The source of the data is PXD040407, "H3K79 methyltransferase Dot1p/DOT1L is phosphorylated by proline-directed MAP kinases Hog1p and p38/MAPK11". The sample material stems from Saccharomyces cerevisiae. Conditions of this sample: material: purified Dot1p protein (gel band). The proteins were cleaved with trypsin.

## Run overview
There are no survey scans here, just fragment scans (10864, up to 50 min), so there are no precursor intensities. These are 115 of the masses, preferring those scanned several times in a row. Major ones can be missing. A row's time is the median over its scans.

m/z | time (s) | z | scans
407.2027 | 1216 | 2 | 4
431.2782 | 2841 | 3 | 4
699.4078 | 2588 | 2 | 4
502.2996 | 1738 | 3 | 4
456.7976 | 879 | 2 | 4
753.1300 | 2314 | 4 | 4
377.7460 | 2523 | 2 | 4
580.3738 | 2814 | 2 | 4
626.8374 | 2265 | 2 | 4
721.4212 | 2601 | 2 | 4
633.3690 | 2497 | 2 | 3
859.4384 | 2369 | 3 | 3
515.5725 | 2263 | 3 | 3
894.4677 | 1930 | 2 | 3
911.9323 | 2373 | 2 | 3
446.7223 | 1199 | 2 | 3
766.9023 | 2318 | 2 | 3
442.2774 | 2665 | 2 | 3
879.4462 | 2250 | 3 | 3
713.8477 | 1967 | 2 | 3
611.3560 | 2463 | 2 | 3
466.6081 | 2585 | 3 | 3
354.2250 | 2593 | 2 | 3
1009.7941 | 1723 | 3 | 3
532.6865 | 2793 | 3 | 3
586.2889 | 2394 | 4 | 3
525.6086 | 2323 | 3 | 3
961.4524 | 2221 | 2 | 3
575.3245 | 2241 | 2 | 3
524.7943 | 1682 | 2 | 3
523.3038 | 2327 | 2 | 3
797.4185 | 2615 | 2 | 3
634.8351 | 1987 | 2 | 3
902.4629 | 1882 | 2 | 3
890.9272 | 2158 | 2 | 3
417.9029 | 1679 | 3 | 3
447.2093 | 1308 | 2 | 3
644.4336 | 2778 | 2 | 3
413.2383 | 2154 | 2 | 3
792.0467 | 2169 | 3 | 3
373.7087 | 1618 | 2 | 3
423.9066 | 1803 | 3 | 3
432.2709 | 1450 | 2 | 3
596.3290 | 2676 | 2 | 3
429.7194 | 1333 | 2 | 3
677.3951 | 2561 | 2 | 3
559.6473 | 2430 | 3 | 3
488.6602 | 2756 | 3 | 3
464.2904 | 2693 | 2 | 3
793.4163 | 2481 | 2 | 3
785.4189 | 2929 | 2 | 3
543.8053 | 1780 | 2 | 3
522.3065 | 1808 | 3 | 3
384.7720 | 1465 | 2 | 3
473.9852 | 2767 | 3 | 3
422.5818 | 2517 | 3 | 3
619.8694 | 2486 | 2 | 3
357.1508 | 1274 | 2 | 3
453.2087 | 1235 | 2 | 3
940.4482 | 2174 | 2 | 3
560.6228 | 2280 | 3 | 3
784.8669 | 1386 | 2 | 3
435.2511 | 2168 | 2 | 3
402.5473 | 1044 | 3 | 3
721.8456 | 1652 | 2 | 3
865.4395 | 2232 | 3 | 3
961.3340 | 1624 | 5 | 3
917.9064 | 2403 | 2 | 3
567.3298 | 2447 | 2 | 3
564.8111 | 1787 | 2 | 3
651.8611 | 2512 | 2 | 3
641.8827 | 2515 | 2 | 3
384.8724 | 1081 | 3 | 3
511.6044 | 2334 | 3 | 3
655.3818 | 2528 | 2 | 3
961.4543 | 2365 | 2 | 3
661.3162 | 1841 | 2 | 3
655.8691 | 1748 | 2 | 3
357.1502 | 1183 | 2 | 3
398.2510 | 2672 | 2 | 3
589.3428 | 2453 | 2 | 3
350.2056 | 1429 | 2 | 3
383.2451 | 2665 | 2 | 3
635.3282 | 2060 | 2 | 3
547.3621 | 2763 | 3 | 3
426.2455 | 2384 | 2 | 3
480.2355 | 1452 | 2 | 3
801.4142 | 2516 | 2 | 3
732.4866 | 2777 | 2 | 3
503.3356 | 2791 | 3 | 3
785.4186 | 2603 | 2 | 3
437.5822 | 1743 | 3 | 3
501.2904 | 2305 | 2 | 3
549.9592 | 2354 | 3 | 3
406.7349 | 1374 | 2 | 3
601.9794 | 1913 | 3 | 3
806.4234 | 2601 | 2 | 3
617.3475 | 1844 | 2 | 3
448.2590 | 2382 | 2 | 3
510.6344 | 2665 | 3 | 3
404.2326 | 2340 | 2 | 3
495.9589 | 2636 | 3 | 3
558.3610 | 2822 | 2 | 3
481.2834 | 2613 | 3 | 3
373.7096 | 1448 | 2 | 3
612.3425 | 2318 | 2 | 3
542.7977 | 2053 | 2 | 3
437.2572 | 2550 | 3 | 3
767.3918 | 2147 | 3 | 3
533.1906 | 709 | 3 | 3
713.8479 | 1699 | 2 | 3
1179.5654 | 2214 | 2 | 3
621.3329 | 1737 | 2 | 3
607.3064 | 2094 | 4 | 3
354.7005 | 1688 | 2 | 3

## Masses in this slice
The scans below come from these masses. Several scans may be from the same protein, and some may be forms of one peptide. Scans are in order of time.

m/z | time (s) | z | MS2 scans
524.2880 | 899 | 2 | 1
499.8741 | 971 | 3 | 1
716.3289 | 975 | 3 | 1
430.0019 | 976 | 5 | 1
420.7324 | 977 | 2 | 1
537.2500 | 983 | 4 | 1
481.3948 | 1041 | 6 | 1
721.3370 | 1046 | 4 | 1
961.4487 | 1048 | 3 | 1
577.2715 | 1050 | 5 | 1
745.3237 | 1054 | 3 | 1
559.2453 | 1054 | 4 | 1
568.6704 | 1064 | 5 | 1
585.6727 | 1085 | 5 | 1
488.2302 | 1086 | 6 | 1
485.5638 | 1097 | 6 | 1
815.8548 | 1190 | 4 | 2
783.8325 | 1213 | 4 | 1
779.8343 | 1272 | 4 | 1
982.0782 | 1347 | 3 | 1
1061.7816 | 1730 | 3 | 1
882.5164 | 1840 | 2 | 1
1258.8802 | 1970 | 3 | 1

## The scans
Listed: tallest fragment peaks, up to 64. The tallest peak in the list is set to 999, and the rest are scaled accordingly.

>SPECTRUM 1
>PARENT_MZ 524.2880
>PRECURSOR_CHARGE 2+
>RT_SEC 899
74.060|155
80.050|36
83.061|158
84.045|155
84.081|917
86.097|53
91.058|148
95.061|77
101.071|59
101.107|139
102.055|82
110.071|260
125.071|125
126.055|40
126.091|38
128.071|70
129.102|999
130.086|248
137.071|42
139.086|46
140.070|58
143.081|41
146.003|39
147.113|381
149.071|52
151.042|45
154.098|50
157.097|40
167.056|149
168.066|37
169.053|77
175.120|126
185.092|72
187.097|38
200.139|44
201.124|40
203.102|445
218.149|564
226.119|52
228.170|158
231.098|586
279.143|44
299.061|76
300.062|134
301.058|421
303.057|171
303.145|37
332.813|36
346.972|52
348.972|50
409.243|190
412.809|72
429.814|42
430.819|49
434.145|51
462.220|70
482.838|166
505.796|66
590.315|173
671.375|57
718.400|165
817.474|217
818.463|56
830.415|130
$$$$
Labelled peaks: y1 +K = 147.113; y2 +A = 218.149; y4 +ED = 462.220; y5 +K = 590.315; y6 +K = 718.400; y7 +V = 817.474; y7²⁺ = 409.243; b2 +TE = 231.098; b7 = 830.415; y1-H2O = 129.102; y1-NH3 = 130.086; y2-H2O = 200.139; y2-NH3 = 201.124; a1 = 74.060; a2 = 203.102; E-H2O immonium = 84.045; K-NH3 immonium = 84.081; K immonium = 101.107; E immonium = 102.055
Sequence: TEVKKEDAK
Posterior probability: 99%

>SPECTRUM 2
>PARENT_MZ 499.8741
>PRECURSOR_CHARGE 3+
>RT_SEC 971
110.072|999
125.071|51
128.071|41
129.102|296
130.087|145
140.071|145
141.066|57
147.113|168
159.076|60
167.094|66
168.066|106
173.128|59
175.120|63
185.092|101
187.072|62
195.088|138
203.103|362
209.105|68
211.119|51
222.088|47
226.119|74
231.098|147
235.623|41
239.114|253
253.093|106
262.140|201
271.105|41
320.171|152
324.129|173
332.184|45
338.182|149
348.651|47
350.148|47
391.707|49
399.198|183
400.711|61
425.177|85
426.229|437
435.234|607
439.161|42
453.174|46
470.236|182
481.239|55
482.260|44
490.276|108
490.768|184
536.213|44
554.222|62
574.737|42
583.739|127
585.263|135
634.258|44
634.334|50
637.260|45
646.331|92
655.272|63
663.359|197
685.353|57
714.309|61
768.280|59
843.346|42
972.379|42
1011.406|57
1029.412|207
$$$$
Labelled peaks: y1 +K = 147.113; y2 +D = 262.140; y3 +H = 399.198; y4 +A = 470.236; y4²⁺ = 235.623; y5 +D = 585.263; y6 +E = 714.309; y7 +E = 843.346; y8 +E = 972.379; y9 +G = 1029.412; y10²⁺ +H = 583.739; y11²⁺ +T = 634.258; b2 +TE = 231.098; b6 = 655.272; y1-H2O = 129.102; y1-NH3 = 130.087; y6-H2O²⁺ = 348.651; y9-H2O = 1011.406; y10-H2O²⁺ = 574.737; b6-H2O = 637.260; a2 = 203.103; int. GE-CO = 159.076; int. HG-CO = 167.094; int. GE = 187.072; int. HG = 195.088; int. AH = 209.105; int. TH-CO = 211.119; int. TH = 239.114; int. HD = 253.093; int. HGE = 324.129; int. ETHG = 425.177; int. DAHD = 439.161; int. HGEE = 453.174; H immonium = 110.072
Sequence: TETHGEEEDAHDK
Posterior probability: 99%

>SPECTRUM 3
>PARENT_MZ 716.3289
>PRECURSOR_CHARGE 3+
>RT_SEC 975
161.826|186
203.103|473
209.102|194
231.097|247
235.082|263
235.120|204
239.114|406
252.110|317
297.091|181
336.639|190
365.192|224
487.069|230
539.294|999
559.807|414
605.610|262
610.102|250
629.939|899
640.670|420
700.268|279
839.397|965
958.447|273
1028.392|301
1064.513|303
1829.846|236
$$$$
Labelled peaks: y5 = 539.294; y10²⁺ = 559.807; y15²⁺ = 839.397; y17²⁺ +TH = 958.447; b2 +TE = 231.097; a2 = 203.103; int. AH = 209.102; int. PH = 235.120; int. TH = 239.114
Sequence: TETHGEEEDAHDKKPHASK as its M+1 isotope
Posterior probability: 60%
Other possibilities: anything else, 40%

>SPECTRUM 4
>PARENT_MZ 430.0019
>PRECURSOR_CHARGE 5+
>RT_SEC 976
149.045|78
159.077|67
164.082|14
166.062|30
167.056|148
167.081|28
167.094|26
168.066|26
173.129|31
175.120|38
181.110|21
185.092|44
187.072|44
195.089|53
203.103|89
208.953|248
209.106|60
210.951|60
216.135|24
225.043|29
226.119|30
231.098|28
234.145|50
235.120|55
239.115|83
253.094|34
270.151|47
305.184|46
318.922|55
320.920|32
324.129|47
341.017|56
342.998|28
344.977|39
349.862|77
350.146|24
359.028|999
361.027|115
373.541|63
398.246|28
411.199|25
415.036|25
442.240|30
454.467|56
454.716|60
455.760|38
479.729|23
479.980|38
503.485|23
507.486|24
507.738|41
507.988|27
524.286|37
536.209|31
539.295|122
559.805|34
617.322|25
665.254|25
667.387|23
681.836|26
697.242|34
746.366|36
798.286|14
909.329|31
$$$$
Labelled peaks: y2 +SK = 234.145; y3 +A = 305.184; y4 +H = 442.240; y5 +P = 539.295; y5²⁺ = 270.151; y6 +K = 667.387; y7²⁺ +K = 398.246; y8²⁺ +D = 455.760; y9²⁺ +H = 524.286; y9³⁺ = 349.862; y10²⁺ +A = 559.805; y10³⁺ = 373.541; y11²⁺ +D = 617.322; y12²⁺ +E = 681.836; y13²⁺ +E = 746.366; b2 +TE = 231.098; y2-H2O = 216.135; a2 = 203.103; int. HGE = 324.129
Sequence: TETHGEEEDAHDKKPHASK
Posterior probability: 99%

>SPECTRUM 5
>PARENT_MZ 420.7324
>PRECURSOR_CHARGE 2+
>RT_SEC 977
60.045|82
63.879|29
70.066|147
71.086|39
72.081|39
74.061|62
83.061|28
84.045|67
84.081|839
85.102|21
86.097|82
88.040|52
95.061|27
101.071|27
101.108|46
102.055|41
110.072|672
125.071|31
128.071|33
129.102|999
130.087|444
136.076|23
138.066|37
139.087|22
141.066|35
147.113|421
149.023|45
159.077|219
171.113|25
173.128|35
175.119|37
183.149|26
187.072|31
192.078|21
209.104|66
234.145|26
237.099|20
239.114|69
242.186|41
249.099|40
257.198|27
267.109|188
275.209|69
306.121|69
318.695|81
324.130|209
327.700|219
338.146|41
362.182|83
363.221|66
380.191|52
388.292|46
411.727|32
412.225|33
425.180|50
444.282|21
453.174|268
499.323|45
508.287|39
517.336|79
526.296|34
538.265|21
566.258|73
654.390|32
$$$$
Labelled peaks: y1 +K = 147.113; y2 +K = 275.209; y3 +L = 388.292; y4 +E = 517.336; y5 +H = 654.390; y5²⁺ = 327.700; y6²⁺ +A = 363.221; b2 +DA = 187.072; b3 +H = 324.130; b4 +E = 453.174; b5 +L = 566.258; y1-H2O = 129.102; y1-NH3 = 130.087; y2-H2O = 257.198; y4-H2O = 499.323; y5-H2O²⁺ = 318.695; b3-H2O = 306.121; a1 = 88.040; a2 = 159.077; a4 = 425.180; a5 = 538.265; parent-H2O²⁺ = 411.727; parent-NH3²⁺ = 412.225; int. AH = 209.104; int. HE-CO = 239.114; int. LK = 242.186; int. HE-H2O = 249.099; int. HE = 267.109; int. AHE = 338.146; int. HEL-H2O = 362.182; int. HEL = 380.191; int. HELK = 508.287; E-H2O immonium = 84.045; K-NH3 immonium = 84.081; L/I immonium = 86.097; K immonium = 101.108; E immonium = 102.055; H immonium = 110.072
Sequence: DAHELKK
Posterior probability: 99%

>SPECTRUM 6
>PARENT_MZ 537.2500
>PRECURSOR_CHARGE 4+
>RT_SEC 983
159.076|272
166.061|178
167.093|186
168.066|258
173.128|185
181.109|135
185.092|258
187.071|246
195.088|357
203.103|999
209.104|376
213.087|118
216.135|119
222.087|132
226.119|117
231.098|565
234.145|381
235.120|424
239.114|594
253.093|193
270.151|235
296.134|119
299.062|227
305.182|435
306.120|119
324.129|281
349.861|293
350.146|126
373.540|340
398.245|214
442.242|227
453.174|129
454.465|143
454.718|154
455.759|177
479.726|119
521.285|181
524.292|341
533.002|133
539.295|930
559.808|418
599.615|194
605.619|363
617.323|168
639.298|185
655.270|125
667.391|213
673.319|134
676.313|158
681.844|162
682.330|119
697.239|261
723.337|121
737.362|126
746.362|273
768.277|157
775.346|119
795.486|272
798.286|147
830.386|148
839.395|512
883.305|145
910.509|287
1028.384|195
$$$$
Same neutral mass as scan 4, in a different charge state and at about the same time. Shared peaks include that scan's y8²⁺, y9²⁺, y9³⁺, y10²⁺, y10³⁺, y11²⁺, y12²⁺ and y13²⁺.
Labelled peaks: y2 +SK = 234.145; y3 +A = 305.182; y4 +H = 442.242; y5 +P = 539.295; y5²⁺ = 270.151; y6 +K = 667.391; y7 +K = 795.486; y7²⁺ = 398.245; y8 +D = 910.509; y8²⁺ = 455.759; y9²⁺ +H = 524.292; y9³⁺ = 349.861; y10²⁺ +A = 559.808; y10³⁺ = 373.540; y11²⁺ +D = 617.323; y12²⁺ +E = 681.844; y13²⁺ +E = 746.362; y15²⁺ +GE = 839.395; y16³⁺ +H = 605.619; y16⁴⁺ = 454.465; y17³⁺ +T = 639.298; y17⁴⁺ = 479.726; b2 +TE = 231.098; b6 = 655.270; b9 +EED = 1028.384; y2-H2O = 216.135; y5-H2O = 521.285; y13-H2O²⁺ = 737.362; y15-H2O²⁺ = 830.386; b2-H2O = 213.087; a2 = 203.103; int. AS = 159.076; int. HG-CO = 167.093; int. AH-CO = 181.109; int. GE = 187.071; int. HG = 195.088; int. AH = 209.104; int. PH = 235.120; int. TH = 239.114; int. HD = 253.093; int. THG = 296.134; int. HGE-H2O = 306.120; int. HGE = 324.129; int. HGEE = 453.174; y16⁴⁺ 13C = 454.718
Sequence: TETHGEEEDAHDKKPHASK
Posterior probability: 99%

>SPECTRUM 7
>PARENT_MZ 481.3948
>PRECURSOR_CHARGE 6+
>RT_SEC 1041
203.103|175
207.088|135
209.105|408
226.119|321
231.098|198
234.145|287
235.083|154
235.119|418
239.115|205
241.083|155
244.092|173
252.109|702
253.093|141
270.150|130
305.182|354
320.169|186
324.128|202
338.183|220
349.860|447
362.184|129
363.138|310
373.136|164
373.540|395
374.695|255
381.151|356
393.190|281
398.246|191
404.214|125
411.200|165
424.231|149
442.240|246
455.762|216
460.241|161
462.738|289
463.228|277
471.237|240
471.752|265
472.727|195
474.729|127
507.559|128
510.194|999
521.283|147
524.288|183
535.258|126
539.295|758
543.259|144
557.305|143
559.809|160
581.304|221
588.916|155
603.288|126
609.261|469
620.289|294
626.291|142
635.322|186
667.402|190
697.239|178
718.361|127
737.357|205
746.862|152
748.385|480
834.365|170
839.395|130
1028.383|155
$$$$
Labelled peaks: y2 +SK = 234.145; y3 +A = 305.182; y4 +H = 442.240; y5 +P = 539.295; y5²⁺ = 270.150; y7²⁺ +KK = 398.246; y8²⁺ +D = 455.762; y9²⁺ +H = 524.288; y9³⁺ = 349.860; y10²⁺ +A = 559.809; y10³⁺ = 373.540; y15²⁺ = 839.395; b2 +HN = 252.109; b3 +E = 381.151; b4 +E = 510.194; b5 +V = 609.261; b6 +K = 737.357; b10²⁺ = 603.288; b13³⁺ +GEE = 507.559; b15³⁺ +ED = 588.916; y4-H2O = 424.231; y5-H2O = 521.283; b2-NH3 = 235.083; b3-H2O = 363.138; int. TE-CO = 203.103; int. AH = 209.105; int. TE = 231.098; int. PH = 235.119; int. TH = 239.115; int. NE = 244.092; int. HD = 253.093; int. HGE = 324.128; int. NEE = 373.136; int. PHAS = 393.190; int. KTET = 460.241
Sequence: HNEEVKTETHGEEEDAHDKKPHASK as its M+1 isotope
Posterior probability: 99%

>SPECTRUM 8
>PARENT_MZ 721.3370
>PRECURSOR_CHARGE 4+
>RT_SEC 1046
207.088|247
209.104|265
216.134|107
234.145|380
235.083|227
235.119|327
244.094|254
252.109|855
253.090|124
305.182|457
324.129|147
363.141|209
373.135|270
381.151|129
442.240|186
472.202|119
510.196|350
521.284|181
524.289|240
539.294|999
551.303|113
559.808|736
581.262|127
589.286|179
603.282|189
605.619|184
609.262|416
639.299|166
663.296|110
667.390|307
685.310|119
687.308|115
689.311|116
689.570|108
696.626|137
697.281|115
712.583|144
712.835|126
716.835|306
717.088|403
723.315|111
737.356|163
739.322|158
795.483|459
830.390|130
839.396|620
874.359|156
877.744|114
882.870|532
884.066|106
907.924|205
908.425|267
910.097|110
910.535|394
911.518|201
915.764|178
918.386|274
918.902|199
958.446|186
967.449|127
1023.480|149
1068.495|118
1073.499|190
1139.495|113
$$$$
Compared with scan 4, the neutral mass is about 736.35 Da heavier. Recurring here: scan 4's y2, y3, y4, y5, y6, y9²⁺ and y10²⁺. Shifted by that mass: that scan's b2 to 967.449 (b8 here).
Labelled peaks: y2 +SK = 234.145; y3 +A = 305.182; y4 +H = 442.240; y5 +P = 539.294; y6 +K = 667.390; y7 +K = 795.483; y9²⁺ +HD = 524.289; y10²⁺ +A = 559.808; y15²⁺ = 839.396; y16²⁺ +H = 907.924; y16³⁺ = 605.619; y17²⁺ +T = 958.446; y17³⁺ = 639.299; y19²⁺ +TE = 1073.499; y23³⁺ = 877.744; y24³⁺ +N = 915.764; b2 +HN = 252.109; b3 +E = 381.151; b4 +E = 510.196; b5 +V = 609.262; b6 +K = 737.356; b8 +TE = 967.449; b9 +T = 1068.495; b10²⁺ +H = 603.282; b15²⁺ = 882.870; b16²⁺ +A = 918.386; b18³⁺ +HD = 696.626; b19³⁺ +K = 739.322; y2-H2O = 216.134; y5-H2O = 521.284; y15-H2O²⁺ = 830.390; b2-NH3 = 235.083; b3-H2O = 363.141; b12-H2O²⁺ = 687.308; b15-NH3²⁺ = 874.359; parent-H2O⁴⁺ = 716.835; parent-NH3⁴⁺ = 717.088; int. AH = 209.104; int. PH = 235.119; int. NE = 244.094; int. HGE = 324.129; int. NEE = 373.135; int. NEEV = 472.202; y16²⁺ 13C = 908.425
Sequence: HNEEVKTETHGEEEDAHDKKPHASK
Posterior probability: 99%

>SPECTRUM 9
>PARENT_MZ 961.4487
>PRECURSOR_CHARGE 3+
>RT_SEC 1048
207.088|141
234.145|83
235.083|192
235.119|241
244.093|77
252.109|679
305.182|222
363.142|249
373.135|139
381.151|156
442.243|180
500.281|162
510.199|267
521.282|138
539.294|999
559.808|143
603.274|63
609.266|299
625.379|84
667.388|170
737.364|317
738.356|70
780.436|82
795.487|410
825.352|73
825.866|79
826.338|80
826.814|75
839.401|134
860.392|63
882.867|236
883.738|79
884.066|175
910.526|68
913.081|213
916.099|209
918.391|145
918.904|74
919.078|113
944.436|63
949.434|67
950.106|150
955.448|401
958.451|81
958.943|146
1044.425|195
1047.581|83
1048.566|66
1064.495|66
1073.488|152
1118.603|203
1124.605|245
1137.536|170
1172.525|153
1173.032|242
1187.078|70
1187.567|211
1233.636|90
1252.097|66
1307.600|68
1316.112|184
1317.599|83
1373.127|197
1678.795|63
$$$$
Same neutral mass as scan 8, at another charge and at about the same time. Shared peaks include scan 8's y4, y5, y6, y7, y10²⁺, y15²⁺, y17²⁺ and y19²⁺.
Labelled peaks: y2 +SK = 234.145; y3 +A = 305.182; y4 +H = 442.243; y5 +P = 539.294; y6 +K = 667.388; y7 +K = 795.487; y8 +D = 910.526; y9 +H = 1047.581; y10 +A = 1118.603; y10²⁺ = 559.808; y11 +D = 1233.636; y15²⁺ = 839.401; y17²⁺ +TH = 958.451; y19²⁺ +TE = 1073.488; y20²⁺ +K = 1137.536; y21²⁺ +V = 1187.078; y23²⁺ +EE = 1316.112; y24²⁺ +N = 1373.127; b2 +HN = 252.109; b3 +E = 381.151; b4 +E = 510.199; b5 +V = 609.266; b6 +K = 737.364; b10²⁺ = 603.274; b14²⁺ = 825.352; b15²⁺ +D = 882.867; b16²⁺ +A = 918.391; b18²⁺ +HD = 1044.425; b20²⁺ +KK = 1172.525; y5-H2O = 521.282; y19-H2O²⁺ = 1064.495; y23-NH3²⁺ = 1307.600; b2-NH3 = 235.083; b3-H2O = 363.142; b8-H2O = 949.434; b10-H2O = 1187.567; parent-H2O³⁺ = 955.448; int. PH = 235.119; int. NE = 244.093; int. NEE = 373.135; b20²⁺ 13C = 1173.032
Sequence: HNEEVKTETHGEEEDAHDKKPHASK
Posterior probability: 99%

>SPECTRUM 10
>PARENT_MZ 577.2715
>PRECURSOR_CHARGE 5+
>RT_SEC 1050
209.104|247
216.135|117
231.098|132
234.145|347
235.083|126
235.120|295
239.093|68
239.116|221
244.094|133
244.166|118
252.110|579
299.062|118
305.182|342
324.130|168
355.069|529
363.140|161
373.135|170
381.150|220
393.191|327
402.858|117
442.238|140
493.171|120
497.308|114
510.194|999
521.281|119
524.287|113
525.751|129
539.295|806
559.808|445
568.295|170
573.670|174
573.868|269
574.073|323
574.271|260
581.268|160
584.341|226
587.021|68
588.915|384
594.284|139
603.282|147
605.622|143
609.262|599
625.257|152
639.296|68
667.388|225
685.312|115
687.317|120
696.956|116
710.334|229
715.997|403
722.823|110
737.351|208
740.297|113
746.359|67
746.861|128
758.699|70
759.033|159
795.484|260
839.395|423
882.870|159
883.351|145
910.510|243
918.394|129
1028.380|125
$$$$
The same neutral mass as scan 8, at another charge and at about the same time. The peaks in common include scan 8's y5, y6, y7, y9²⁺, y10²⁺, y15²⁺, y16³⁺ and y17³⁺.
Labelled peaks: y2 +SK = 234.145; y3 +A = 305.182; y4 +H = 442.238; y5 +P = 539.295; y6 +K = 667.388; y7 +K = 795.484; y8 +D = 910.510; y9²⁺ +H = 524.287; y10²⁺ +A = 559.808; y13²⁺ +EED = 746.359; y15²⁺ +GE = 839.395; y16³⁺ +H = 605.622; y17³⁺ +T = 639.296; y19³⁺ +TE = 715.997; y20³⁺ +K = 758.699; b2 +HN = 252.110; b3 +E = 381.150; b4 +E = 510.194; b5 +V = 609.262; b6 +K = 737.351; b10²⁺ = 603.282; b15²⁺ = 882.870; b15³⁺ = 588.915; b16²⁺ +A = 918.394; y2-H2O = 216.135; y5-H2O = 521.281; b2-NH3 = 235.083; b3-H2O = 363.140; b4-NH3 = 493.171; b9-H2O²⁺ = 525.751; b10-H2O²⁺ = 594.284; b12-H2O²⁺ = 687.317; a5 = 581.268; parent-H2O⁵⁺ = 573.670; parent-NH3⁵⁺ = 573.868; int. AH = 209.104; int. TE = 231.098; int. PH = 235.120; int. TH = 239.116; int. NE = 244.094; int. HGE = 324.130; int. NEE = 373.135; int. PHAS = 393.191; parent-NH3⁵⁺ 13C = 574.073; parent-NH3⁵⁺ 13C2 = 574.271; y20³⁺ 13C = 759.033
Sequence: HNEEVKTETHGEEEDAHDKKPHASK
Posterior probability: 99%

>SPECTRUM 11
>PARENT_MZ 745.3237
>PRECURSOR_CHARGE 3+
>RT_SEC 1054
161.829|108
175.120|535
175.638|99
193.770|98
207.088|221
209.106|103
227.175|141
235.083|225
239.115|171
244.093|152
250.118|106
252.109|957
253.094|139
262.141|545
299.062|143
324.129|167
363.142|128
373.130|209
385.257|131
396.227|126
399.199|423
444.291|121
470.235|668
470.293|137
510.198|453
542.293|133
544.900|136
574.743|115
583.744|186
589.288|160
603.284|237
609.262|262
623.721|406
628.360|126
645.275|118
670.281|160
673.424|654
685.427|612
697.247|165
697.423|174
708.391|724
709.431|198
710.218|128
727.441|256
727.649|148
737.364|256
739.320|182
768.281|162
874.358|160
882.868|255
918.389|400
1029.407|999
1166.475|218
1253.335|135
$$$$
Compared with scan 8, this peptide measures about 648.37 Da lighter. The peaks in common include scan 8's b2, b4, b5, b6, b10²⁺, b15²⁺ and b16²⁺. Moved by the same mass, divided by the ion's charge: scan 8's y16²⁺ to 583.744 (y10²⁺ here).
Labelled peaks: y2 +DK = 262.141; y3 +H = 399.199; y4 +A = 470.235; y9 = 1029.407; y10 +H = 1166.475; y10²⁺ = 583.744; b2 +HN = 252.109; b4 +EE = 510.198; b5 +V = 609.262; b6 +K = 737.364; b10²⁺ = 603.284; b15²⁺ = 882.868; b16²⁺ +A = 918.389; y10-H2O²⁺ = 574.743; b2-NH3 = 235.083; b3-H2O = 363.142; b15-NH3²⁺ = 874.358; parent-H2O³⁺ = 739.320; int. TH = 239.115; int. NE = 244.093; int. HD = 253.094; int. HGE = 324.129
Sequence: HNEEVKTETHGEEEDAHDK
Posterior probability: 99%

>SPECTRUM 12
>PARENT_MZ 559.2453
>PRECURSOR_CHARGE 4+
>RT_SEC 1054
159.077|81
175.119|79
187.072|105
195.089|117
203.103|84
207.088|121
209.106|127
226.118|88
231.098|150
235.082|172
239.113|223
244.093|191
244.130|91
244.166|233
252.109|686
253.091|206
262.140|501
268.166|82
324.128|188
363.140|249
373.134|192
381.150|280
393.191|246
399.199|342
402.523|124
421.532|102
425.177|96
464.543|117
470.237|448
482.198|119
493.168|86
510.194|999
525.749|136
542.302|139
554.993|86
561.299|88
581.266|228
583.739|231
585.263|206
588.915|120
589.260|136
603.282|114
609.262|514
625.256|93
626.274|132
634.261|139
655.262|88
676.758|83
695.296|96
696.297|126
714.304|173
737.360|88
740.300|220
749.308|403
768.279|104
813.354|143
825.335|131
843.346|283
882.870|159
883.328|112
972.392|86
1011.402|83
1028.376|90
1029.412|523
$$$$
Same neutral mass as scan 11, in a different charge state and at about the same time. The peaks in common include that scan's b6, b10²⁺, b15²⁺, y2, y3, y4, y9 and y10²⁺.
Labelled peaks: y2 +DK = 262.140; y3 +H = 399.199; y4 +A = 470.237; y5 +D = 585.263; y6 +E = 714.304; y7 +E = 843.346; y8 +E = 972.392; y9 +G = 1029.412; y10²⁺ +H = 583.739; y11²⁺ +T = 634.261; y13²⁺ +TE = 749.308; y14²⁺ +K = 813.354; b2 +HN = 252.109; b3 +E = 381.150; b4 +E = 510.194; b5 +V = 609.262; b6 +K = 737.360; b10²⁺ = 603.282; b10³⁺ = 402.523; b11³⁺ +G = 421.532; b12³⁺ +E = 464.543; b15²⁺ +EED = 882.870; b15³⁺ = 588.915; y2-H2O = 244.130; y6-H2O = 696.297; y7-H2O = 825.335; y9-H2O = 1011.402; y11-H2O²⁺ = 625.256; y13-H2O²⁺ = 740.300; b2-NH3 = 235.082; b3-H2O = 363.140; b4-NH3 = 493.168; b9-H2O²⁺ = 525.749; a4 = 482.198; a5 = 581.266; parent-NH3⁴⁺ = 554.993; int. GE-CO = 159.077; int. GE = 187.072; int. HG = 195.089; int. TE-CO = 203.103; int. AH = 209.106; int. TE = 231.098; int. TH = 239.113; int. NE = 244.093; int. HD = 253.091; int. HGE = 324.128; int. NEE = 373.134; int. ETHG = 425.177
Sequence: HNEEVKTETHGEEEDAHDK
Posterior probability: 99%

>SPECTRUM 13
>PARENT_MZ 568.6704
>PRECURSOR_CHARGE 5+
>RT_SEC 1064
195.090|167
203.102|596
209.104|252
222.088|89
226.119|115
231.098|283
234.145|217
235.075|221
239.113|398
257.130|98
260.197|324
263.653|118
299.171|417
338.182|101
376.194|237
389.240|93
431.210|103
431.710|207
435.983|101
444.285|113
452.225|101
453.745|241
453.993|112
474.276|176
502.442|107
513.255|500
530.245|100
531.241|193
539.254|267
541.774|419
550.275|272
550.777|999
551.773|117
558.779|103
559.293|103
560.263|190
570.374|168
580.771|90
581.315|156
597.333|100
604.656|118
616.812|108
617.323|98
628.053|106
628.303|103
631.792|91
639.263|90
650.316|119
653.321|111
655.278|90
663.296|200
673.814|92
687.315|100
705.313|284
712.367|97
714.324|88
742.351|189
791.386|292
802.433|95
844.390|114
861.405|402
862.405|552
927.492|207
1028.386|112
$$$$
Relative to scan 4, this peptide measures about 693.34 Da heavier. The peaks in common include scan 4's b2. Moved by the same mass, divided by the ion's charge: scan 4's y2 to 927.492 (y8 here), y8²⁺ to 802.433 (y14²⁺ here), y10³⁺ to 604.656 (y16³⁺ here).
Labelled peaks: y2 +LK = 260.197; y3 +E = 389.240; y4²⁺ +H = 263.653; y5 +A = 597.333; y5²⁺ = 299.171; y6 +D = 712.367; y8 +SK = 927.492; y14²⁺ = 802.433; y16³⁺ +AH = 604.656; y22⁵⁺ = 502.442; b2 +TE = 231.098; b9 = 1028.386; y10-H2O²⁺ = 559.293; a2 = 203.102; int. AHDK = 452.225
Sequence: TETHGEEEDAHDKKPHASKDAHELK
Posterior probability: 90%

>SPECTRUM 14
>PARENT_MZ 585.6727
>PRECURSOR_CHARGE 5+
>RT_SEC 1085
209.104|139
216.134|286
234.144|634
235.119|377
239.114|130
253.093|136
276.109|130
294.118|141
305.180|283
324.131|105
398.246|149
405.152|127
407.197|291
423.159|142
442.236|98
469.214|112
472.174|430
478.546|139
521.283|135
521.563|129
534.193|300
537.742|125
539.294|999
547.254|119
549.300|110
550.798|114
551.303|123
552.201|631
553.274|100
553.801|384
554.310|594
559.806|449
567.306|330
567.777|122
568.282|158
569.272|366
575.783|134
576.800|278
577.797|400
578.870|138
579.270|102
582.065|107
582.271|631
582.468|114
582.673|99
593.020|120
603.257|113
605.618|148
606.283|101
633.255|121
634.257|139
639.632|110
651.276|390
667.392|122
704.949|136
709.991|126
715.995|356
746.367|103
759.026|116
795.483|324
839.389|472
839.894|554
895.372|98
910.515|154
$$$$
Against scan 9, the neutral mass is about 42.00 Da heavier. Shared peaks include scan 9's y3, y4, y5, y6, y7, y8, y10²⁺ and y15²⁺. Shifted by that mass: scan 9's b2 to 294.118, b3 to 423.159, b4 to 552.201, b5 to 651.276.
Labelled peaks: y2 +SK = 234.144; y3 +A = 305.180; y4 +H = 442.236; y5 +P = 539.294; y6 +K = 667.392; y7 +K = 795.483; y7²⁺ = 398.246; y8 +D = 910.515; y10²⁺ +AH = 559.806; y13²⁺ +EED = 746.367; y15²⁺ +GE = 839.389; y16³⁺ +H = 605.618; y19³⁺ +TET = 715.995; b2 +[+42.0106]-HN = 294.118; b3 +E = 423.159; b4 +E = 552.201; b5 +V = 651.276; b12³⁺ = 478.546; b13³⁺ +E = 521.563; y2-H2O = 216.134; y5-H2O = 521.283; y10-H2O²⁺ = 550.798; y10-NH3²⁺ = 551.303; b2-H2O = 276.109; b3-H2O = 405.152; b4-H2O = 534.193; b5-H2O = 633.255; b5-NH3 = 634.257; b9-NH3²⁺ = 547.254; b15-NH3²⁺ = 895.372; parent-H2O⁵⁺ = 582.065; parent-NH3⁵⁺ = 582.271; int. AH = 209.104; int. PH = 235.119; int. TH = 239.114; int. HD = 253.093; int. HGE = 324.131; parent-NH3⁵⁺ 13C = 582.468; parent-NH3⁵⁺ 13C2 = 582.673; y15²⁺ 13C = 839.894
Sequence: [+42.0106]-HNEEVKTETHGEEEDAHDKKPHASK
Posterior probability: 90%

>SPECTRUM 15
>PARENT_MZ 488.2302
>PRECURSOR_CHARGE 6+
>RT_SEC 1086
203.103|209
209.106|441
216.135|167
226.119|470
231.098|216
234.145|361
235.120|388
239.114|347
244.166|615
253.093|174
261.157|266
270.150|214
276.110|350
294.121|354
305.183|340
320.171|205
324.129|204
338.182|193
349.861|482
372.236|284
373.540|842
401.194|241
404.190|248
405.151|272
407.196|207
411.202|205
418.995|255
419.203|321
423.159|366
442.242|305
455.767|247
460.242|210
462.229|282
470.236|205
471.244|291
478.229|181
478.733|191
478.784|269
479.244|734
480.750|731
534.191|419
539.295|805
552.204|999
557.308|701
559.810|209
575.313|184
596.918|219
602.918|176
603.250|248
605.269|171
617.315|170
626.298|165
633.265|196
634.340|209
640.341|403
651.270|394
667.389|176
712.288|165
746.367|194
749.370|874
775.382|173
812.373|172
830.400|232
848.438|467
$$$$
The same neutral mass as scan 14, at another charge and at about the same time. The peaks in common include scan 14's b5, y2, y3, y4, y5, y6, y10²⁺ and y13²⁺.
Labelled peaks: y2 +SK = 234.145; y3 +A = 305.183; y4 +H = 442.242; y5 +P = 539.295; y5²⁺ = 270.150; y6 +K = 667.389; y8²⁺ +DK = 455.767; y9³⁺ +H = 349.861; y10²⁺ +A = 559.810; y10³⁺ = 373.540; y11²⁺ +D = 617.315; y13²⁺ +EE = 746.367; b2 +[+42.0106]-HN = 294.121; b3 +E = 423.159; b4 +E = 552.204; b5 +V = 651.270; b15³⁺ = 602.918; y2-H2O = 216.135; y15-H2O²⁺ = 830.400; b2-H2O = 276.110; b3-H2O = 405.151; b4-H2O = 534.191; b5-H2O = 633.265; int. HGE = 324.129; int. KTET = 460.242; b15³⁺ 13C = 603.250
Sequence: [+42.0106]-HNEEVKTETHGEEEDAHDKKPHASK
Posterior probability: 90%

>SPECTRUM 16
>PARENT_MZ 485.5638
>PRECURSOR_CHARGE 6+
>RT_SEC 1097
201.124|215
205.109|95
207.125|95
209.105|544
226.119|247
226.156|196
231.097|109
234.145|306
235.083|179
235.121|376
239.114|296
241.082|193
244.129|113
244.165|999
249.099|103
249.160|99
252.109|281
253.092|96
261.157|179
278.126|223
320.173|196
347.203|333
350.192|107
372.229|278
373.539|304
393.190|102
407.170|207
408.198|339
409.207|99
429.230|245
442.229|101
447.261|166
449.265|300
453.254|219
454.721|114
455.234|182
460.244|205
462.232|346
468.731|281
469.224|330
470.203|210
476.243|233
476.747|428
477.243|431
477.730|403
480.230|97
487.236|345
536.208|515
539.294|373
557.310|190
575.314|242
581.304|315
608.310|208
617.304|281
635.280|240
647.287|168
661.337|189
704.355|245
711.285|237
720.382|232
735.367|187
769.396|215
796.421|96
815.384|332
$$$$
Labelled peaks: y2 +SK = 234.145; y5 +PHA = 539.294; y10³⁺ = 373.539; b2 +[+26.0157]-HN = 278.126; b3 +E = 407.170; b4 +E = 536.208; b5 +V = 635.280; y11-H2O²⁺ = 608.310
Sequence: [+26.0157]-HNEEVKTETHGEEEDAHDKKPHASK
Posterior probability: 25%
Other possibilities: anything else, 75%

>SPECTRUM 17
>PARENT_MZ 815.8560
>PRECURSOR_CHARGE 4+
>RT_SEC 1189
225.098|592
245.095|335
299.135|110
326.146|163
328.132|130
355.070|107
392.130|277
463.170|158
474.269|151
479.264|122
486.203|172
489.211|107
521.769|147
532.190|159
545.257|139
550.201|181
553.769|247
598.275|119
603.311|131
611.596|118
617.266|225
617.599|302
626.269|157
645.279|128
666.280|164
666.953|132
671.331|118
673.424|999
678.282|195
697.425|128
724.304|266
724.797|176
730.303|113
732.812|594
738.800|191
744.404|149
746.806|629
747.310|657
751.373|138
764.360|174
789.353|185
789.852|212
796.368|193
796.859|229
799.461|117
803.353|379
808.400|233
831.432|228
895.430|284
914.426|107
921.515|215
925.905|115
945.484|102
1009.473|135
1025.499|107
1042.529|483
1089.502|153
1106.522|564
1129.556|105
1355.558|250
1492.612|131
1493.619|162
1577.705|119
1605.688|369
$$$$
Labelled peaks: y4 = 479.264; y7 +SNA = 751.373; y8 +G = 808.400; y9 +S = 895.430; y10 +N = 1009.473; y11 +P = 1106.522; y11²⁺ = 553.769; b2 +SH = 225.098; b3 +T = 326.146; b4 +Y = 489.211; b5 +H = 626.269; b11 = 1355.558; b11²⁺ = 678.282; b12 +H = 1492.612; b12²⁺ = 746.806; b13 +I = 1605.688; b13²⁺ = 803.353; b16³⁺ +PMM[+31.9898] = 666.280; b27²⁺ = 1493.619; y8-CH4SO = 744.404; y9-CH4SO = 831.432; y11-CH4SO = 1042.529; y11-NH3 = 1089.502; y11-CH4SO²⁺ = 521.769; y11-NH3²⁺ = 545.257; y12-CH4SO = 1129.556; a5 = 598.275; a13 = 1577.705; int. SPN = 299.135; int. PMM[+31.9898] = 392.130; int. PMM[+31.9898]A = 463.170; int. PMM[+31.9898]AS = 550.201; b12²⁺ 13C = 747.310
Sequence: SHTYHHNYSNNHIPMM[+31.9898]ASPNSGSNAGM[+15.9949]KK
Posterior probability: 45%
Other possibilities: SHTYHHNYSNNHIPM[+31.9898]MASPNSGSNAGM[+15.9949]KK, 40%
Same sequence; the site is what is uncertain.

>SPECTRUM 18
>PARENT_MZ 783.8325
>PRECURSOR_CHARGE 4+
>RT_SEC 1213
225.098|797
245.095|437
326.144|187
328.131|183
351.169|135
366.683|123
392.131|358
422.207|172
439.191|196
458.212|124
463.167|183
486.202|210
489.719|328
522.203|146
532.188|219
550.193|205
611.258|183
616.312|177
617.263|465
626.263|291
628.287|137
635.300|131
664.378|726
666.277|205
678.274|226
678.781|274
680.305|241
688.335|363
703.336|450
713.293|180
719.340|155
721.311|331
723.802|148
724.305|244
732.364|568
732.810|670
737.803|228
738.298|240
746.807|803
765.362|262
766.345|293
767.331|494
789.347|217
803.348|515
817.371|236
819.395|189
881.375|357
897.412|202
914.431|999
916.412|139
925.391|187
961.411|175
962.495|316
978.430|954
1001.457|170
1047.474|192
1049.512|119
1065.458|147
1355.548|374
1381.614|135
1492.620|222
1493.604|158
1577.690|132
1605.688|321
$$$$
Labelled peaks: y3 +GM[+15.9949]K = 351.169; y4 +A = 422.207; y7 +GSN = 680.305; y8 +S = 767.331; y9 +N = 881.375; y10 +P = 978.430; y10²⁺ = 489.719; y11 +S = 1065.458; b2 +SH = 225.098; b3 +T = 326.144; b5 +YH = 626.263; b7²⁺ +HN = 439.191; b11 = 1355.548; b11²⁺ = 678.274; b12 +H = 1492.620; b12²⁺ = 746.807; b13 +I = 1605.688; b13²⁺ = 803.348; b16³⁺ +PM[+31.9898]M = 666.277; b27²⁺ = 1493.604; y8-CH4SO = 703.336; y10-CH4SO = 914.431; y10-NH3 = 961.411; y11-CH4SO = 1001.457; b12-H2O²⁺ = 737.803; b12-NH3²⁺ = 738.298; a13 = 1577.690; int. PM[+31.9898]M = 392.131; int. PM[+31.9898]MA = 463.167; b11²⁺ 13C = 678.781
Sequence: SHTYHHNYSNNHIPM[+31.9898]MASPNSGSNAGM[+15.9949]K
Posterior probability: 45%
Other possibilities: SHTYHHNYSNNHIPMM[+31.9898]ASPNSGSNAGM[+15.9949]K, 45%
Same sequence; the site is what is uncertain.

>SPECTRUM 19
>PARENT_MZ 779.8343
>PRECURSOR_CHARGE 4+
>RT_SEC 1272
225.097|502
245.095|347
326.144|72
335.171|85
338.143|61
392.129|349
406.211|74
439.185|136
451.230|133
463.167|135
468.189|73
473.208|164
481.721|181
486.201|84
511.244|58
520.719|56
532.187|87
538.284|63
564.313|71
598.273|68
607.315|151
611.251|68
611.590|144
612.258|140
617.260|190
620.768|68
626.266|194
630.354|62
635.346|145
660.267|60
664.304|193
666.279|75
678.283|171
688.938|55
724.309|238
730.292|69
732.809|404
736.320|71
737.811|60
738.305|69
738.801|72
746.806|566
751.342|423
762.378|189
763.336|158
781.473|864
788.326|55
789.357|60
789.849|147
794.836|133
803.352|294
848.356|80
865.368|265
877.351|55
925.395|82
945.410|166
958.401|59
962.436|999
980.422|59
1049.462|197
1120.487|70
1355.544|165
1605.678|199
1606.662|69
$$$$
Labelled peaks: y3 +GMK = 335.171; y4 +A = 406.211; y7 +GSN = 664.304; y8 +S = 751.342; y9 +N = 865.368; y10 +P = 962.436; y10²⁺ = 481.721; y11 +S = 1049.462; y12 +A = 1120.487; b2 +SH = 225.097; b3 +T = 326.144; b5 +YH = 626.266; b6 +H = 763.336; b7²⁺ +N = 439.185; b8²⁺ +Y = 520.719; b11 +SNN = 1355.544; b11²⁺ = 678.283; b12²⁺ +H = 746.806; b13 +I = 1605.678; b13²⁺ = 803.352; b15²⁺ +PM[+15.9949] = 925.395; b15³⁺ = 617.260; b16³⁺ +M[+15.9949] = 666.279; y9-NH3 = 848.356; y10-NH3 = 945.410; y10-NH3²⁺ = 473.208; b10-H2O²⁺ = 612.258; b12-H2O²⁺ = 737.811; b12-NH3²⁺ = 738.305; b13-NH3²⁺ = 794.836; a5 = 598.273; int. PM[+15.9949] = 245.095; int. PM[+15.9949]M[+15.9949] = 392.129; int. PM[+15.9949]M[+15.9949]A = 463.167; b12-NH3²⁺ 13C = 738.801
Sequence: SHTYHHNYSNNHIPM[+15.9949]M[+15.9949]ASPNSGSNAGMK
Posterior probability: 99%

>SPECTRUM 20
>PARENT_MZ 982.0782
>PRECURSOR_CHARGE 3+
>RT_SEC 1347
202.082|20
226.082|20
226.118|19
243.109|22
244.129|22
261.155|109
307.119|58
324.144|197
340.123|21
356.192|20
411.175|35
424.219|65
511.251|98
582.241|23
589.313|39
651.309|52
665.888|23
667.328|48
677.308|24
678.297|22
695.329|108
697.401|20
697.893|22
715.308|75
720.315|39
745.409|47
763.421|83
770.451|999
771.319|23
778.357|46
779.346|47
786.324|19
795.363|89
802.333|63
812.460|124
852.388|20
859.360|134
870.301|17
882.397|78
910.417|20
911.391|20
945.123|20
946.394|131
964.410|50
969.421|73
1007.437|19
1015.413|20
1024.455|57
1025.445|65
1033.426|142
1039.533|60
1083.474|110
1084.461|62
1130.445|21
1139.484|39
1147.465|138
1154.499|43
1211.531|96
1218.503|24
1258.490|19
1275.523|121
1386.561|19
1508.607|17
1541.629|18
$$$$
Labelled peaks: y2 +NK = 261.155; y3 +Y = 424.219; y4 +S = 511.251; y6 +GM[+15.9949] = 715.308; y7 +S = 802.333; y8 +G = 859.360; y9 +S = 946.394; y10 +S = 1033.426; y11 +N = 1147.465; y12 +A = 1218.503; y13 +G = 1275.523; b2 +WH = 324.144; b3 +S = 411.175; b5 +NG = 582.241; b6 +I = 695.329; b8 +TN = 910.417; b9 +N = 1024.455; b10 +N[+0.9840] = 1139.484; b15 = 1541.629; b15²⁺ = 771.319; y2-NH3 = 244.129; y6-CH4SO = 651.309; y8-CH4SO = 795.363; y9-CH4SO = 882.397; y10-CH4SO = 969.421; y10-H2O = 1015.413; y11-CH4SO = 1083.474; y11-NH3 = 1130.445; y12-CH4SO = 1154.499; y13-CH4SO = 1211.531; y13-NH3 = 1258.490; y14-NH3 = 1386.561; b6-H2O = 677.308; b6-NH3 = 678.297; b7-H2O = 778.357; b7-NH3 = 779.346; b9-NH3 = 1007.437; a6 = 667.328; int. SN = 202.082; int. NQ = 243.109
Sequence: WHSNGITNNN[+0.9840]GSSGNQGANSSGSGM[+15.9949]SYNK
Posterior probability: 85%
Other possibilities: WHSNGITNN[+0.9840]NGSSGNQGANSSGSGM[+15.9949]SYNK, 5%
Same sequence; the site is what is uncertain.

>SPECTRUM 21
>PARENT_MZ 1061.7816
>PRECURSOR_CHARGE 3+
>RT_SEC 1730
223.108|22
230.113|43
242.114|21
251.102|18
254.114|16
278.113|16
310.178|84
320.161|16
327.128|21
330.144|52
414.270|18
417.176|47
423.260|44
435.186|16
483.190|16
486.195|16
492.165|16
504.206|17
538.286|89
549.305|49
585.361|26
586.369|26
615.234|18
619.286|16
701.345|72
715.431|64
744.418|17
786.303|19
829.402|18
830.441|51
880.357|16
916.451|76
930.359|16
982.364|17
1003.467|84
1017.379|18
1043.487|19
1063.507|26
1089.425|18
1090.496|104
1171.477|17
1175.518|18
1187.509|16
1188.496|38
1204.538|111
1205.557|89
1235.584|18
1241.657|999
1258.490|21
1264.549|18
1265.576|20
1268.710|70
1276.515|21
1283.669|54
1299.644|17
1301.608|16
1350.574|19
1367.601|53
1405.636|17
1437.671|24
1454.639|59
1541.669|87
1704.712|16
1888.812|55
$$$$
Labelled peaks: y2 +YK = 310.178; y3 +L = 423.260; y4 +D = 538.286; y5 +Y = 701.345; y6 +Q = 829.402; y7 +S = 916.451; y8 +S = 1003.467; y9 +S = 1090.496; y10 +N = 1204.538; y11 +Y = 1367.601; y12 +S = 1454.639; y13 +S = 1541.669; y14 +Y = 1704.712; y16 +PS = 1888.812; b2 +QT = 230.113; y10-NH3 = 1187.509; y11-NH3 = 1350.574; b3-NH3 = 327.128; b6-NH3 = 615.234; b8-H2O = 786.303; b10-H2O = 930.359; b11-H2O = 1017.379; b14-H2O = 1276.515; int. SPSY = 435.186
Sequence: QTNSSNGN[+0.9840]GSSATSPSYSSYNSSSQYDLYK as its M+1 isotope
Posterior probability: 45%
Other possibilities: QTNSSN[+0.9840]GNGSSATSPSYSSYNSSSQYDLYK as its M+1 isotope, 35%; anything else, 20%

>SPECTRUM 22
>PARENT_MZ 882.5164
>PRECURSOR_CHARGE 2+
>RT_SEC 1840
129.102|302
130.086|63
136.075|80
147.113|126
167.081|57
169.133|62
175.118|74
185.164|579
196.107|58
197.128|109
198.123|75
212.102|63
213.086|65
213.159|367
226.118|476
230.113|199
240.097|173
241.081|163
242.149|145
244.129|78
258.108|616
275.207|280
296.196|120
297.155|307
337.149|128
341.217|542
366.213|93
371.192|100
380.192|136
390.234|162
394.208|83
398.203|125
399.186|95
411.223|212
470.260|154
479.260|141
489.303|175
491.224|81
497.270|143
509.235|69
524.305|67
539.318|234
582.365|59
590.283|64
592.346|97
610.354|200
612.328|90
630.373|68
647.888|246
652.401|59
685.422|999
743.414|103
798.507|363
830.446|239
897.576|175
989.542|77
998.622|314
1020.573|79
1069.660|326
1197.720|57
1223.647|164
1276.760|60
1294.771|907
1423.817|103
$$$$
Labelled peaks: y1 +K = 147.113; y2 +K = 275.207; y3 +D = 390.234; y4 +V = 489.303; y6 +PV = 685.422; y7 +L = 798.507; y8 +V = 897.576; y9 +T = 998.622; y10 +A = 1069.660; y11 +Q = 1197.720; y12 +P = 1294.771; y12²⁺ = 647.888; y13 +E = 1423.817; b2 +VI = 213.159; b3 +Q = 341.217; b4 +E = 470.260; y1-H2O = 129.102; y1-NH3 = 130.086; y12-H2O = 1276.760; a2 = 185.164; int. PV-CO = 169.133; int. PV = 197.128; int. PQ-CO = 198.123; int. PQ = 226.118; int. QE-CO = 230.113; int. QE-H2O = 240.097; int. IQ = 242.149; int. DK = 244.129; int. QE = 258.108; int. PVV = 296.196; int. PQA = 297.155; int. IQE = 371.192; int. PQAT = 398.203; int. PVVD = 411.223; int. PQATV = 497.270; int. PVVDK = 539.318; int. PQATVL = 610.354
Sequence: VIQEPQATVLPVVDKK
Posterior probability: 99%

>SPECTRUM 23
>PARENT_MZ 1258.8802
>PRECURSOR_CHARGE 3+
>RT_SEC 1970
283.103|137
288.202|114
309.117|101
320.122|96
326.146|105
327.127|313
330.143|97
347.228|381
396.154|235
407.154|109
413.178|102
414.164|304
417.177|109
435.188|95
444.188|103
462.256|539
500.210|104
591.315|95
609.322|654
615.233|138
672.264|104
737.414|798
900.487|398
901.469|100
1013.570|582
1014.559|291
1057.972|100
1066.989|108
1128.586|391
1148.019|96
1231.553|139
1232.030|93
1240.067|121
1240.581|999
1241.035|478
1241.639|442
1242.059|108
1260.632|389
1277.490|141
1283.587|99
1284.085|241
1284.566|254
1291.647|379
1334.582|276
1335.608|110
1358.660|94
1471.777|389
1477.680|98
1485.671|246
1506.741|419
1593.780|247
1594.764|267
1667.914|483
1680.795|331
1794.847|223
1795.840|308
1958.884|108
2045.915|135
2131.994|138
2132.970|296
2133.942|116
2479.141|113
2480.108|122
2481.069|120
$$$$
Labelled peaks: y3 +VTK = 347.228; y4 +D = 462.256; y5 +F = 609.322; y6 +K = 737.414; y7 +Y = 900.487; y8 +L = 1013.570; y9 +D = 1128.586; y10 +Y = 1291.647; y12 +SQ = 1506.741; y13 +S = 1593.780; y14 +S = 1680.795; y15 +N[+0.9840] = 1795.840; y16 +Y = 1958.884; y17 +S = 2045.915; y18 +S = 2132.970; y18²⁺ = 1066.989; y21 +PSY = 2480.108; y21²⁺ = 1240.581; y22²⁺ +S = 1284.085; y23²⁺ +T = 1334.582; y27²⁺ = 1485.671; y5-H2O = 591.315; y18-H2O²⁺ = 1057.972; y21-H2O²⁺ = 1231.553; y21-NH3²⁺ = 1232.030; b3-H2O = 326.146; b3-NH3 = 327.127; b4-H2O = 413.178; b4-NH3 = 414.164; b5-H2O = 500.210; b6-NH3 = 615.233; b7-NH3 = 672.264; int. QYD = 407.154; int. SPSY = 435.188
Sequence: QTNSSNGNGSSATSPSYSSYN[+0.9840]SSSQYDLYKFDVTK as its M+2 isotope
Posterior probability: 55%
Other possibilities: QTNSSNGN[+0.9840]GSSATSPSYSSYNSSSQYDLYKFDVTK as its M+2 isotope, 20%; QTNSSN[+0.9840]GNGSSATSPSYSSYNSSSQYDLYKFDVTK as its M+2 isotope, 10%

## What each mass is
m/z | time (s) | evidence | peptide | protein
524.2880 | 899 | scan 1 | TEVKKEDAK | UBP3
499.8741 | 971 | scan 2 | TETHGEEEDAHDK | UBP3
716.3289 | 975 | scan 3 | TETHGEEEDAHDKKPHASK as its M+1 isotope (uncertain) | UBP3, if the peptide is right
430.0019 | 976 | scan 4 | TETHGEEEDAHDKKPHASK | UBP3
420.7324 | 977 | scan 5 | DAHELKK | UBP3
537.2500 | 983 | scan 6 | TETHGEEEDAHDKKPHASK | UBP3
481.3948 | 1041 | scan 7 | HNEEVKTETHGEEEDAHDKKPHASK as its M+1 isotope | UBP3
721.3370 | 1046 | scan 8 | HNEEVKTETHGEEEDAHDKKPHASK | UBP3
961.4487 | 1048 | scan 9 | HNEEVKTETHGEEEDAHDKKPHASK | UBP3
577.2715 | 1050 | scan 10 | HNEEVKTETHGEEEDAHDKKPHASK | UBP3
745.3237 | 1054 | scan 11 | HNEEVKTETHGEEEDAHDK | UBP3
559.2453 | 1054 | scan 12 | HNEEVKTETHGEEEDAHDK | UBP3
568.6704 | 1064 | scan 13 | TETHGEEEDAHDKKPHASKDAHELK | UBP3
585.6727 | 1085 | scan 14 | [+42.0106]-HNEEVKTETHGEEEDAHDKKPHASK | UBP3
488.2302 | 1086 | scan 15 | [+42.0106]-HNEEVKTETHGEEEDAHDKKPHASK | UBP3
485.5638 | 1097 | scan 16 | [+26.0157]-HNEEVKTETHGEEEDAHDKKPHASK (only a guess) | UBP3, if the peptide is right
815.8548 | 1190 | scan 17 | SHTYHHNYSNNHIPMM[+31.9898]ASPNSGSNAGM[+15.9949]KK (site uncertain) | UBP3
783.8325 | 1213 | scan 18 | SHTYHHNYSNNHIPM[+31.9898]MASPNSGSNAGM[+15.9949]K (site uncertain) | UBP3
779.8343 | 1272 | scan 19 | SHTYHHNYSNNHIPM[+15.9949]M[+15.9949]ASPNSGSNAGMK | UBP3
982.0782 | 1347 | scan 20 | WHSNGITNNN[+0.9840]GSSGNQGANSSGSGM[+15.9949]SYNK (site uncertain) | UBP3
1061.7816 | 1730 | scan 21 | QTNSSNGN[+0.9840]GSSATSPSYSSYNSSSQYDLYK as its M+1 isotope (only a guess) | UBP3, if the peptide is right
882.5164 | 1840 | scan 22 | VIQEPQATVLPVVDKK | UBP3
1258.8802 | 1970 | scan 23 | QTNSSNGNGSSATSPSYSSYN[+0.9840]SSSQYDLYKFDVTK as its M+2 isotope (uncertain) | UBP3

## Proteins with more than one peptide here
- Scans 1, 2, 4, 5, 6, 7, 8, 9, 10, 11, 12, 13, 14, 15, 17, 18, 19, 20, 22 and 23: 12 peptides of Ubiquitin carboxyl-terminal hydrolase 3 (UBP3, Q01477). These scans cover residues 100-192, 261-292, 294-302 and 309-324 of its 912 residues. Scans 3, 16 and 21 may belong here too.